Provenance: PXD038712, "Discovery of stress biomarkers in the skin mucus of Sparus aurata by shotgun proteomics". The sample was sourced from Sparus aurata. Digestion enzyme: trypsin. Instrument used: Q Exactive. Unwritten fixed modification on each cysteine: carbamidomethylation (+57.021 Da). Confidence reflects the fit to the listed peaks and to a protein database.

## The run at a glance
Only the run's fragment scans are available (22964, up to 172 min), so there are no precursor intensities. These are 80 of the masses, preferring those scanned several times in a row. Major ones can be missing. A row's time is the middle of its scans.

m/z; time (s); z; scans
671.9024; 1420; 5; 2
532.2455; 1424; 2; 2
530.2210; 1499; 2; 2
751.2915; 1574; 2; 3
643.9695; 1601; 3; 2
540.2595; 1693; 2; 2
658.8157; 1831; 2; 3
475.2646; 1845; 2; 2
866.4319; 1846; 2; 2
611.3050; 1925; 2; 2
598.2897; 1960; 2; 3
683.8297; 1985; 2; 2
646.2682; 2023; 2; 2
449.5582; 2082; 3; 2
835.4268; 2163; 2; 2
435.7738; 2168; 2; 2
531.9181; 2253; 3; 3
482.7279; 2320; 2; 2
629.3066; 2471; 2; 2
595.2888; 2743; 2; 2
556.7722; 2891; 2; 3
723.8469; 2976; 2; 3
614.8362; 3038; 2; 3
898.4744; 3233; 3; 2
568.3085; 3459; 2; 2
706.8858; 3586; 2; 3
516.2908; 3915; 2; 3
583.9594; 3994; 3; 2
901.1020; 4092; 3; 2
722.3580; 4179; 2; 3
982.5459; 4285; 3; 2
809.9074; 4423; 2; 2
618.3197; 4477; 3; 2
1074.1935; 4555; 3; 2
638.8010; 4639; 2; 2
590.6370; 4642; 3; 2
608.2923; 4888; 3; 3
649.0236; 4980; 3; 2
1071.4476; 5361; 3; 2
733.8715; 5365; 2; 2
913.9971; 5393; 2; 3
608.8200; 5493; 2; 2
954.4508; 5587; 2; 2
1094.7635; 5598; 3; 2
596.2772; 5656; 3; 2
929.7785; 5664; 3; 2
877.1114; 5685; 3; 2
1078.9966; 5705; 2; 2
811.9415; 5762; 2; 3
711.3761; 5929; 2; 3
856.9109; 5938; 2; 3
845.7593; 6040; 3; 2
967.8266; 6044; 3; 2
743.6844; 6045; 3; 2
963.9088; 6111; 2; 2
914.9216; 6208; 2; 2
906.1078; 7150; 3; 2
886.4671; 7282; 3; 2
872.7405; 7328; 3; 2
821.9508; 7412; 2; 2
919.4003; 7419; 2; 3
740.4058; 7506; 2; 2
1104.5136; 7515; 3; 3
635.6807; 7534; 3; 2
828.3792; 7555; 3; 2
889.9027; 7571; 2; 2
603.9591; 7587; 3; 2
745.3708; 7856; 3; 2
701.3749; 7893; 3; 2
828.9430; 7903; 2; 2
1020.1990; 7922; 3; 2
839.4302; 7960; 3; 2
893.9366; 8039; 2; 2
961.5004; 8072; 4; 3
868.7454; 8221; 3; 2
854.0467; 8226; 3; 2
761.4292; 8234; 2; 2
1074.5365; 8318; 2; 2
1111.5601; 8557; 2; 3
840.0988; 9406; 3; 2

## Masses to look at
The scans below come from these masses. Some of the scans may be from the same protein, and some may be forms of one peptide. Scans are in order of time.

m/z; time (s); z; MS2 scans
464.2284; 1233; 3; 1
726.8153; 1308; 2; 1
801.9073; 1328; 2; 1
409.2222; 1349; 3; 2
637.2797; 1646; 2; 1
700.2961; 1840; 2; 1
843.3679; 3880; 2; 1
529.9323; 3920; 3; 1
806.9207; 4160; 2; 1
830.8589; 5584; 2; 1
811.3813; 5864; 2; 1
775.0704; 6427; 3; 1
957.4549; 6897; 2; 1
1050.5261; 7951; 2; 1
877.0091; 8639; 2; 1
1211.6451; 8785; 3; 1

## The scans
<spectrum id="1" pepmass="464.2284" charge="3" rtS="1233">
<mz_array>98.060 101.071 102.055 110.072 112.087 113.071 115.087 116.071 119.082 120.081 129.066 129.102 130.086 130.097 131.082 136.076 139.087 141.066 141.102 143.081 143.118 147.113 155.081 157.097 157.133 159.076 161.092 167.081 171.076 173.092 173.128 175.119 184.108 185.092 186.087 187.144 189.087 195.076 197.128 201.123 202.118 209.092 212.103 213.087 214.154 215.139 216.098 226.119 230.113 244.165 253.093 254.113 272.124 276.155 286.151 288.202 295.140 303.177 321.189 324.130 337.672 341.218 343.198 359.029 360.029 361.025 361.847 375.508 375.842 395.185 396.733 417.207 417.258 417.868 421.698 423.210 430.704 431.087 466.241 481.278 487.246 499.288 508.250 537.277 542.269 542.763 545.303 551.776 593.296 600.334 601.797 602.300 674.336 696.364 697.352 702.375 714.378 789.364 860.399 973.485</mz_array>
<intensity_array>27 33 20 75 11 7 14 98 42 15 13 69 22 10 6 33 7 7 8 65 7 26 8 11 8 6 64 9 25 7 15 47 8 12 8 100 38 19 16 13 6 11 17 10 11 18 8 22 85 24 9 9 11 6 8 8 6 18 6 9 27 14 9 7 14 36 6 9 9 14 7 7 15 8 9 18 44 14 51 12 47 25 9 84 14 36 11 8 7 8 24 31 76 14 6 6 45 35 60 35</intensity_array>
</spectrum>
Peptide candidates:
1. STTQIADHAYQR, 0.99
Source protein: Exocyst complex component Sec8 (EXOC4, A0A671Z1S1)
Annotated peaks: y1 (175.12) | y2 (303.18) | y3 (466.24) | y4 (537.28) | y5 (674.34) | y5(2+) (337.67) | y6 (789.36) | y6(2+) (395.19) | y7 (860.40) | y7(2+) (430.70) | y8 (973.49) | y8(2+) (487.25) | y10(2+) (601.80) | b2 (189.09) | y2-NH3 (286.15) | y7-H2O(2+) (421.70) | y9-H2O(2+) (542.27) | y9-NH3(2+) (542.76) | b2-H2O (171.08) | b3-H2O (272.12) | a2 (161.09) | int. ADH (324.13) | int. TQI (343.20) | imm Q (101.07) | imm H (110.07) | imm R-NH3 (112.09) | imm Y (136.08) | y10(2+)+i (602.30)

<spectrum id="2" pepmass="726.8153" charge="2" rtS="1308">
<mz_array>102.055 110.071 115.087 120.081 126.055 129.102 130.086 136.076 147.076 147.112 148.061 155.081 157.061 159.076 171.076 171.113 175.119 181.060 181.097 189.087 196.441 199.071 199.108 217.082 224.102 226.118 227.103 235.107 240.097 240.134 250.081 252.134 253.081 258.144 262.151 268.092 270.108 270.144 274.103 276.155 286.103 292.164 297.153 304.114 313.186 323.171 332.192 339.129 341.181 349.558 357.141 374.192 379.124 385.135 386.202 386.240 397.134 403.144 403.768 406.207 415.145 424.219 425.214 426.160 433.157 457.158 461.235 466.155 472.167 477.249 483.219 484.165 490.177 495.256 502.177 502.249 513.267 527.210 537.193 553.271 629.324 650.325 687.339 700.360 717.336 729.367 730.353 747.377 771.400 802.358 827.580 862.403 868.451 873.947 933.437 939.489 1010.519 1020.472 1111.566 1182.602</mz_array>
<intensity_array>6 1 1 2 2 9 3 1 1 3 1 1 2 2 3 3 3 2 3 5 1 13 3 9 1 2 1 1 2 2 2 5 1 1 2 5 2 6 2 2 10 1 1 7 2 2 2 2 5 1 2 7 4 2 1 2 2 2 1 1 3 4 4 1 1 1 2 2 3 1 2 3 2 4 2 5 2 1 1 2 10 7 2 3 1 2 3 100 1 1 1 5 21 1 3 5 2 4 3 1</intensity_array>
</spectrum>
Peptide candidates:
1. ESSESADPPQYSR, 0.99
Source protein: Thymocyte nuclear protein 1 (THYN1, A0A671WS41)
Annotated peaks: y1 (175.12) | y2 (262.15) | y3 (425.21) | y4 (553.27) | y5 (650.33) | y6 (747.38) | y6(2+) (374.19) | y7 (862.40) | y8 (933.44) | y9 (1020.47) | b2 (217.08) | b3 (304.11) | b4 (433.16) | y6-H2O (729.37) | y6-NH3 (730.35) | b2-H2O (199.07) | b3-H2O (286.10) | b4-H2O (415.15) | b5-H2O (502.18) | a1 (102.06) | a2 (189.09) | int. SA (159.08) | int. PQ (226.12) | int. SAD (274.10) | int. PPQ (323.17) | int. ESAD (403.14) | imm Y (136.08)

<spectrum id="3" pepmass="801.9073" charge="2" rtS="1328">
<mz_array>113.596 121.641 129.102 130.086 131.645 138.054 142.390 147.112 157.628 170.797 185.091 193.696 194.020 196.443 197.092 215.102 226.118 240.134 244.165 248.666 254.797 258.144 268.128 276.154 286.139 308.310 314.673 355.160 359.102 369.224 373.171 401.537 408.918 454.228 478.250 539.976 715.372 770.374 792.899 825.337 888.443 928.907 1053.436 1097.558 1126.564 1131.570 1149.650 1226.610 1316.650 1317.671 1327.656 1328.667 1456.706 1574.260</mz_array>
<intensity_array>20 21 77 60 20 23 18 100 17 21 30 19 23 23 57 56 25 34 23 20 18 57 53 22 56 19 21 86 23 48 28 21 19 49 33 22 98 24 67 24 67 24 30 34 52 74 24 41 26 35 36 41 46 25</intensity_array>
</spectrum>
Peptide candidates:
1. [Acetyl]-ATASVSRPGGAQTTEK, 0.99
Source protein: E3 ubiquitin-protein ligase (wwp2, A0A671XRR2)
Annotated peaks: y1 (147.11) | y2 (276.15) | y4 (478.25) | y9 (888.44) | y11 (1131.57) | y13 (1317.67) | b2 (215.10) | b3 (286.14) | b4 (373.17) | b7 (715.37) | b13 (1226.61) | b14 (1327.66) | b15 (1456.71) | y1-H2O (129.10) | y1-NH3 (130.09) | b2-H2O (197.09) | b3-H2O (268.13) | b4-H2O (355.16) | b5-H2O (454.23) | a3 (258.14) | p-H2O(2+) (792.90) | b14+i (1328.67)

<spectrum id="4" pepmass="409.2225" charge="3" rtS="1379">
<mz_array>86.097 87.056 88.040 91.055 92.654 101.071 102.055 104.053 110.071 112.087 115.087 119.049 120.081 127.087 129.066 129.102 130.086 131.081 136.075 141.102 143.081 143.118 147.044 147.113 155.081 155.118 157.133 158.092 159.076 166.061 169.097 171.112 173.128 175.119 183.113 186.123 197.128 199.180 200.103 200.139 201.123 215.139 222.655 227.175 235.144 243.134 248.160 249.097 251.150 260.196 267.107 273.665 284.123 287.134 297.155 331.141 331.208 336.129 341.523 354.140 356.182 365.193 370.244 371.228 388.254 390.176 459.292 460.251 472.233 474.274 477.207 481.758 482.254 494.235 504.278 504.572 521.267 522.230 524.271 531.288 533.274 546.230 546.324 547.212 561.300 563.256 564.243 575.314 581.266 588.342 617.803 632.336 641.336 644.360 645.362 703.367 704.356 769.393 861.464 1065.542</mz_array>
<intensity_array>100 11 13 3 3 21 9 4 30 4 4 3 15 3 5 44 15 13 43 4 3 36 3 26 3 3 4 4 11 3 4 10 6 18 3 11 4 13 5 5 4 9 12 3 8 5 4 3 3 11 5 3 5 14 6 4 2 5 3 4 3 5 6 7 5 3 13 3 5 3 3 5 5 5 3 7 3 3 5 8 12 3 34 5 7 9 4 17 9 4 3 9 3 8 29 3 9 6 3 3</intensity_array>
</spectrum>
Peptide candidates:
1. NIHESVSAQIK, 0.99
Source protein: Calcium/calmodulin dependent protein kinase I (CAMK1, A0A671W072)
Annotated peaks: y1 (147.11) | y2 (260.20) | y3 (388.25) | y4 (459.29) | y5 (546.32) | y5(2+) (273.67) | y8 (861.46) | b3 (365.19) | b4 (494.24) | b5 (581.27) | y1-H2O (129.10) | y1-NH3 (130.09) | y3-H2O (370.24) | y3-NH3 (371.23) | b4-NH3 (477.21) | b5-H2O (563.26) | b5-NH3 (564.24) | a1 (87.06) | a2 (200.14) | int. SAQ (287.13) | int. HES-H2O (336.13) | int. HES (354.14) | imm L/I (86.10) | imm Q (101.07) | imm E (102.06) | imm H (110.07)

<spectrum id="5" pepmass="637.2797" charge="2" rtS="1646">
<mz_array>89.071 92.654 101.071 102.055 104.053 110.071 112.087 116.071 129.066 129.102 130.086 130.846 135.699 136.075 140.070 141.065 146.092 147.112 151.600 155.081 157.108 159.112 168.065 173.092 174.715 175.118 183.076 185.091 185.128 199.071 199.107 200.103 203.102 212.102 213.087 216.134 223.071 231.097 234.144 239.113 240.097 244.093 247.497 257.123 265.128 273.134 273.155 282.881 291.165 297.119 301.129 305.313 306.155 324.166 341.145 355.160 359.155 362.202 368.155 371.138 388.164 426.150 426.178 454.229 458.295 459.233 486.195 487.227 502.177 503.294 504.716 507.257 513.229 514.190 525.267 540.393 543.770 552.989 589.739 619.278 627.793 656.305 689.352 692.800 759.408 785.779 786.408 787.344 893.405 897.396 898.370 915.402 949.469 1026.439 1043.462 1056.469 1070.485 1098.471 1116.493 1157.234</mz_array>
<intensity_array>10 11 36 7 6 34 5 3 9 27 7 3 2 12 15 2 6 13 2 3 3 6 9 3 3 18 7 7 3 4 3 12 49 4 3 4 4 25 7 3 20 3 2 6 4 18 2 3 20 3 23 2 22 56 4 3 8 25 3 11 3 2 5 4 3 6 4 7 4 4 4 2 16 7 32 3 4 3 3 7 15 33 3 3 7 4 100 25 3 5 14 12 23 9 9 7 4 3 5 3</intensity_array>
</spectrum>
Peptide candidates:
1. TEQQMMYAGSK, 0.99
Source protein: Glia maturation factor (gmfg, A0A671UPP9)
Annotated peaks: y1 (147.11) | y2 (234.14) | y3 (291.17) | y4 (362.20) | y5 (525.27) | y6 (656.31) | y7 (787.34) | y8 (915.40) | y9 (1043.46) | b2 (231.10) | b3 (359.16) | y1-H2O (129.10) | y1-NH3 (130.09) | y2-H2O (216.13) | y3-H2O (273.16) | y5-H2O (507.26) | y8-H2O (897.40) | y8-NH3 (898.37) | y9-NH3 (1026.44) | y9-H2O(2+) (513.23) | b2-H2O (213.09) | b3-H2O (341.15) | a2 (203.10) | int. QQM (388.16) | int. MMY (426.15) | imm Q (101.07) | imm E (102.06) | imm M (104.05) | imm Y (136.08)

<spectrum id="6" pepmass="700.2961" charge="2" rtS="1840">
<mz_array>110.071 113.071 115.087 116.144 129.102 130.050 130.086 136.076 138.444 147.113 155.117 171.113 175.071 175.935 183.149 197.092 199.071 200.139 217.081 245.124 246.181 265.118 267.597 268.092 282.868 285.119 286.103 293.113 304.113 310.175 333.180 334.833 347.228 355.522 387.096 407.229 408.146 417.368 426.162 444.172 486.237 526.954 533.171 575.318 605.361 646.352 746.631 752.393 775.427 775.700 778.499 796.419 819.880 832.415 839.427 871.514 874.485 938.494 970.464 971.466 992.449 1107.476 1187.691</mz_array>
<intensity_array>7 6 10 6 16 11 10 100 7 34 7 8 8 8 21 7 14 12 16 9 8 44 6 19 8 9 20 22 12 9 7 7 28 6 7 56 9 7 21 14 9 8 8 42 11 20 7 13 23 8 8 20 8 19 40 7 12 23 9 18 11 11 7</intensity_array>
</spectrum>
Peptide candidates:
1. YEDCGEAPAPYK, 0.99
Source protein: Sodium/potassium-transporting ATPase subunit beta (ATP1B1, A0A671UZW6)
Annotated peaks: y1 (147.11) | y2 (310.18) | y3 (407.23) | y5 (575.32) | y6 (646.35) | y8 (832.42) | y9 (992.45) | y10 (1107.48) | b2 (293.11) | y1-H2O (129.10) | y1-NH3 (130.09) | a2 (265.12) | imm Y (136.08)

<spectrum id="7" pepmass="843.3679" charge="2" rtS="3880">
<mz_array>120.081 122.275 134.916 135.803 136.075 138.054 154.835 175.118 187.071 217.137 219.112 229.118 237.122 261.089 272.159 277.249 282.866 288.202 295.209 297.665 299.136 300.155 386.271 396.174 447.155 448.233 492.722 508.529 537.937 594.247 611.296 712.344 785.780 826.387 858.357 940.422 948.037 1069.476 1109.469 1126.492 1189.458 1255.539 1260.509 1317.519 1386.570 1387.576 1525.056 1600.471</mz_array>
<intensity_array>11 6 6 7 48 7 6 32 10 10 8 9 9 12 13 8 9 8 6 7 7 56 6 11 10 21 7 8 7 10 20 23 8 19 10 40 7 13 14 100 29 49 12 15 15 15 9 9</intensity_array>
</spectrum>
Peptide candidates:
1. ADIMEGENNTYCIR, 0.99
Source protein: Filamin A (flna, A0A671TL89)
Annotated peaks: y1 (175.12) | y2 (288.20) | y3 (448.23) | y4 (611.30) | y5 (712.34) | y6 (826.39) | y7 (940.42) | y8 (1069.48) | y9 (1126.49) | y10 (1255.54) | y11 (1386.57) | b2 (187.07) | b3 (300.16) | y9-NH3 (1109.47) | a3 (272.16) | int. DI (229.12) | int. ME (261.09) | int. MEGE (447.16) | imm Y (136.08) | y11+i (1387.58)
Likely co-fragmented peptide: FGYGASDETYMQCR (2+, m/z 842.84): y4 (594.25) | y6 (858.36) | y9 (1189.46) | y11 (1317.52)

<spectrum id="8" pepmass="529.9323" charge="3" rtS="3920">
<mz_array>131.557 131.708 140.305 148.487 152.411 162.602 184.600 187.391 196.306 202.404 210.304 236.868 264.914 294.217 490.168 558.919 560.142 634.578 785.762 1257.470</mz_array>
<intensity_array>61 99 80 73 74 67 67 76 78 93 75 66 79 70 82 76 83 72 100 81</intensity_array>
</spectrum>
Peptide candidates: unknown

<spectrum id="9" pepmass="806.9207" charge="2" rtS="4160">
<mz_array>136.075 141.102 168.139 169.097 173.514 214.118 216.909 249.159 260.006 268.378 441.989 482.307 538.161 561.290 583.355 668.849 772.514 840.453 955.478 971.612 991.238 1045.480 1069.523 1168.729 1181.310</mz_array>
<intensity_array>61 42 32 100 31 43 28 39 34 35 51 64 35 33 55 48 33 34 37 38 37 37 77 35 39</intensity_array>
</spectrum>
Peptide candidates:
1. LYPAVNENETPLPR, 0.90
Source protein: RAN binding protein 9 (RANBP9, A0A671X349)
Annotated peaks: y4 (482.31) | y5 (583.36) | y8 (955.48) | y9 (1069.52) | y12(2+) (668.85) | a2 (249.16) | imm Y (136.08)

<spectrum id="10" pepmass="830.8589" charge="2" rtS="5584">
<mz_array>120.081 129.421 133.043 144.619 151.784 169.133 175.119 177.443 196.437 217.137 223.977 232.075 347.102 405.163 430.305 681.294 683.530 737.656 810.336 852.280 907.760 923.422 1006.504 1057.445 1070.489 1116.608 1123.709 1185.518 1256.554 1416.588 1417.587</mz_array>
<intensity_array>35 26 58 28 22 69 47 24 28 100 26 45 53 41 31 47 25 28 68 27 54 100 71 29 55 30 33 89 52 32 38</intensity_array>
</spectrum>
Peptide candidates:
1. IMCADFLENNYDR, 0.99
Source protein: Calcium binding protein 39, like 1 (cab39l1, A0A671X367)
Annotated peaks: y1 (175.12) | y5 (681.29) | y6 (810.34) | y7 (923.42) | y8 (1070.49) | y9 (1185.52) | y10 (1256.55) | y11 (1416.59) | b3 (405.16) | a2 (217.14) | int. CA (232.08) | int. CAD (347.10) | imm F (120.08) | imm C(cam) (133.04) | y11+i (1417.59)

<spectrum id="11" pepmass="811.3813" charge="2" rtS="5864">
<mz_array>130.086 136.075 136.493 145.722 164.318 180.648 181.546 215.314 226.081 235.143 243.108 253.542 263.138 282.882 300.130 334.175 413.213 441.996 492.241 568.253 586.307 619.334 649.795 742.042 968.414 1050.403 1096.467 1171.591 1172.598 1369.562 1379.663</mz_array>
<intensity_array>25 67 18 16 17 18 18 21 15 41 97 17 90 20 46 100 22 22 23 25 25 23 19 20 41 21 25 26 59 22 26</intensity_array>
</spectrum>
Peptide candidates:
1. NQGLLQAAEECFNK, 0.90
Source protein: Zgc:158403 (zgc:158403, A0A671XXT1)
Annotated peaks: y4 (568.25) | y8 (968.41) | y9 (1096.47) | y12 (1379.66) | b2 (243.11) | b3 (300.13) | b4 (413.21) | y1-NH3 (130.09) | b2-NH3 (226.08)

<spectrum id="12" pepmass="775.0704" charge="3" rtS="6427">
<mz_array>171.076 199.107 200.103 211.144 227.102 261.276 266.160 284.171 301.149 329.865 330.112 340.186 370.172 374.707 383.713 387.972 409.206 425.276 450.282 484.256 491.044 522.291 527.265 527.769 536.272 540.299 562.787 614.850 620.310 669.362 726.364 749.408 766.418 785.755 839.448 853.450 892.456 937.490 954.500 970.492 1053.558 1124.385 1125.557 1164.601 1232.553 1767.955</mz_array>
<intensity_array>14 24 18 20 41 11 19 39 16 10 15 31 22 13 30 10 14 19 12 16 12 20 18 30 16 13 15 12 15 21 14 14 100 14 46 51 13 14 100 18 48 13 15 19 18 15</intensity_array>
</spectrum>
Peptide candidates:
1. IPEISIADMTAQVTSPSGQIHK, 0.98
Source protein: Filamin A (flna, A0A671TL89)
Annotated peaks: y2 (284.17) | y6 (669.36) | y7 (766.42) | y7(2+) (383.71) | y8 (853.45) | y9 (954.50) | y10 (1053.56) | y17(2+) (892.46) | b2 (211.14) | b3 (340.19) | b5 (540.30) | b8 (839.45) | b9 (970.49) | y2-H2O (266.16) | y7-H2O(2+) (374.71) | y11-NH3 (1164.60) | b5-H2O (522.29) | int. PE-CO (199.11) | int. AQ (200.10) | int. PE (227.10) | int. TAQ (301.15) | int. PSGQ (370.17) | int. PSGQIH (620.31)

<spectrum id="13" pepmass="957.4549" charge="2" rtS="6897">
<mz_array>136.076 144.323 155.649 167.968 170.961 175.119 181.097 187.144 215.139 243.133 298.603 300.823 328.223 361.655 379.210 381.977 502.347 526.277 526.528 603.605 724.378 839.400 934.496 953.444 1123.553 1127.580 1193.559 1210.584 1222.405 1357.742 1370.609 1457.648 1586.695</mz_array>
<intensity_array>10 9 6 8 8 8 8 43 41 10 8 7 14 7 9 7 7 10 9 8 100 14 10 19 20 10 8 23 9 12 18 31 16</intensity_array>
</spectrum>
Peptide candidates:
1. TLLESCSGLNDPTFGFR, 0.99
Source protein: Sodium/potassium-transporting ATPase subunit beta (ATP1B1, A0A671UZW6)
Annotated peaks: y1 (175.12) | y3 (379.21) | y4 (526.28) | y6 (724.38) | y7 (839.40) | y8 (953.44) | y10 (1123.55) | y11 (1210.58) | y12 (1370.61) | y13 (1457.65) | y14 (1586.70) | b2 (215.14) | b3 (328.22) | y11-NH3 (1193.56) | a2 (187.14) | int. LE (243.13)

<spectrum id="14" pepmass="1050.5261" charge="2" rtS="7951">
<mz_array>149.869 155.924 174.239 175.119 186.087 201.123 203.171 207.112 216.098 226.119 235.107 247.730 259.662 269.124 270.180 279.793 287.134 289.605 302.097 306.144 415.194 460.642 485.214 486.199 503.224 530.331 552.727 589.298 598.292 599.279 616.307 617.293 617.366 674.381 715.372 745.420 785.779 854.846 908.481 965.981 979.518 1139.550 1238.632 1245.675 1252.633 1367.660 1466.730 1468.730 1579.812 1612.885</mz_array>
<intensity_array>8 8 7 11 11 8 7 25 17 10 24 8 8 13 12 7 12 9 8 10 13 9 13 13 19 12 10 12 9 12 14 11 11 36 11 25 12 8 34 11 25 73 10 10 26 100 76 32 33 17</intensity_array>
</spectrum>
Peptide candidates:
1. SFANTLVDICAYAGSGNVLK, 0.99
Source protein: 26S proteasome non-ATPase regulatory subunit 2 (PSMD2, A0A671XJV0)
Annotated peaks: y5 (530.33) | y6 (617.37) | y7 (674.38) | y8 (745.42) | y9 (908.48) | y10 (979.52) | y11 (1139.55) | y12 (1252.63) | y13 (1367.66) | y14 (1466.73) | y15 (1579.81) | b2 (235.11) | b3 (306.14) | b5-H2O (503.22) | b6-H2O (616.31) | b6-NH3 (617.29) | b7-H2O (715.37) | a2 (207.11) | int. AN (186.09) | int. NT (216.10) | int. ANT-H2O (269.12) | int. ANT (287.13)

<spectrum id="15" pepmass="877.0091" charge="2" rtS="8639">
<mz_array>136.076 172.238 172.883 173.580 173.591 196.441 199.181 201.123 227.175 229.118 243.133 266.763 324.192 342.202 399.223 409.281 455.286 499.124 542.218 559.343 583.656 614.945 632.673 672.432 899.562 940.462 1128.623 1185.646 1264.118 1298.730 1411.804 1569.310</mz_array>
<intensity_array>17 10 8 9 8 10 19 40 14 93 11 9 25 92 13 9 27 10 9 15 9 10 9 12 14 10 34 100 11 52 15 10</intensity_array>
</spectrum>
Peptide candidates:
1. EVLILGGGDGGILAELVK, 0.90
Source protein: Spermine synthase (SMS, A0A671TST9)
Annotated peaks: y5 (559.34) | y6 (672.43) | y9 (899.56) | y12 (1128.62) | y13 (1185.65) | y14 (1298.73) | y15 (1411.80) | b2 (229.12) | b3 (342.20) | b4 (455.29) | b3-H2O (324.19) | a2 (201.12) | int. LI-CO (199.18) | int. LI (227.18) | int. EL (243.13)

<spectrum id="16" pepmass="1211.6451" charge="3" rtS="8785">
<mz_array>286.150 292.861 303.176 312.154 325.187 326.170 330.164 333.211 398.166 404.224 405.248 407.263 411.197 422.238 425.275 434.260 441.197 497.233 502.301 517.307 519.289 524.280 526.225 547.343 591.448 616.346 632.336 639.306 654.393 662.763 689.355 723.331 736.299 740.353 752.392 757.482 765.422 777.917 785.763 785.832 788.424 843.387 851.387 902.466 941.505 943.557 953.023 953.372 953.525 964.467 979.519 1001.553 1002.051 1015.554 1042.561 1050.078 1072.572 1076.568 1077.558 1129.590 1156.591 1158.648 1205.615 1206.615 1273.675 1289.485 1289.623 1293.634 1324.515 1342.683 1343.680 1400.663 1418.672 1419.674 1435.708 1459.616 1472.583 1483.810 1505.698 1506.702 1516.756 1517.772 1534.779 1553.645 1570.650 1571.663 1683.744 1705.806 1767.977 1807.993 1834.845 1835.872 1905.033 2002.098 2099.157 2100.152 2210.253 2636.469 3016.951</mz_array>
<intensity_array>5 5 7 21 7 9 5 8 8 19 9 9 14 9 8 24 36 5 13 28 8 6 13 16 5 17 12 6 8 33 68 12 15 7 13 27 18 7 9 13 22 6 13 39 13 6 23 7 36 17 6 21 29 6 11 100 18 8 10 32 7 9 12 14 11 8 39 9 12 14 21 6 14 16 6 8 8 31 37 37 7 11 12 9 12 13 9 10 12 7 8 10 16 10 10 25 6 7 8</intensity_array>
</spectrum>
Peptide candidates:
1. ETVPEVDPNAQLLQPPPPINPLDTNWPLLTVSK, 0.90
Source protein: Coatomer subunit alpha (COPA, A0A671W9R9)
Annotated peaks: y3 (333.21) | y4 (434.26) | y5 (547.34) | y7 (757.48) | y8 (943.56) | y10 (1158.65) | y11 (1273.68) | y13 (1483.81) | y16 (1807.99) | y17 (1905.03) | y17(2+) (953.02) | y18 (2002.10) | y18(2+) (1001.55) | y19 (2099.16) | y19(2+) (1050.08) | b3 (330.16) | b12 (1293.63) | b14 (1534.78) | b3-H2O (312.15) | b14-H2O (1516.76) | int. PIN (325.19) | int. VPE (326.17) | int. DPNA (398.17) | int. PPPI (405.25) | int. PNAQ (411.20) | int. PPIN (422.24) | int. PLLT (425.28) | int. PEVD (441.20) | int. PPPPI (502.30) | int. PPPIN (519.29) | int. PNAQL (524.28) | int. PPPPIN (616.35) | y17(2+)+i (953.53) | y18(2+)+i (1002.05) | b14-H2O+i (1517.77) | y19+i (2100.15)

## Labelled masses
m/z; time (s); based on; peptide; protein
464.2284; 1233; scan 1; STTQIADHAYQR; EXOC4
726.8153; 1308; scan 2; ESSESADPPQYSR; THYN1
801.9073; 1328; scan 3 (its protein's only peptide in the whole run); [Acetyl]-ATASVSRPGGAQTTEK; wwp2 (rests on one peptide)
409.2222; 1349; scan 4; NIHESVSAQIK; CAMK1
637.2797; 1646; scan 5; TEQQMMYAGSK; gmfg
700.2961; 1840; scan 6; YEDCGEAPAPYK; ATP1B1
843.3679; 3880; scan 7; ADIMEGENNTYCIR; flna
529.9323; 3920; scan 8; unknown; -
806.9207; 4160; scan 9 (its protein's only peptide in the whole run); LYPAVNENETPLPR; RANBP9 (rests on one peptide)
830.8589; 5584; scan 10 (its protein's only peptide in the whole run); IMCADFLENNYDR; cab39l1 (rests on one peptide)
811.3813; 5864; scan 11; NQGLLQAAEECFNK; Zgc:158403 (A0A671XXT1)
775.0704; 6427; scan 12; IPEISIADMTAQVTSPSGQIHK; flna
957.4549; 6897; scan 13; TLLESCSGLNDPTFGFR; ATP1B1
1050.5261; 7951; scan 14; SFANTLVDICAYAGSGNVLK; PSMD2
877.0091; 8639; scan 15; EVLILGGGDGGILAELVK; SMS
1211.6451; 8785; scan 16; ETVPEVDPNAQLLQPPPPINPLDTNWPLLTVSK; COPA

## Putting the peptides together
- Scans 6 and 13: 2 peptides of Sodium/potassium-transporting ATPase subunit beta (ATP1B1, A0A671UZW6). These scans cover residues 122-133 and 153-169 of its 301 residues.
- Scans 7 and 12: 2 peptides of Filamin A (flna, A0A671TL89). These scans cover residues 2083-2118 of its 2561 residues.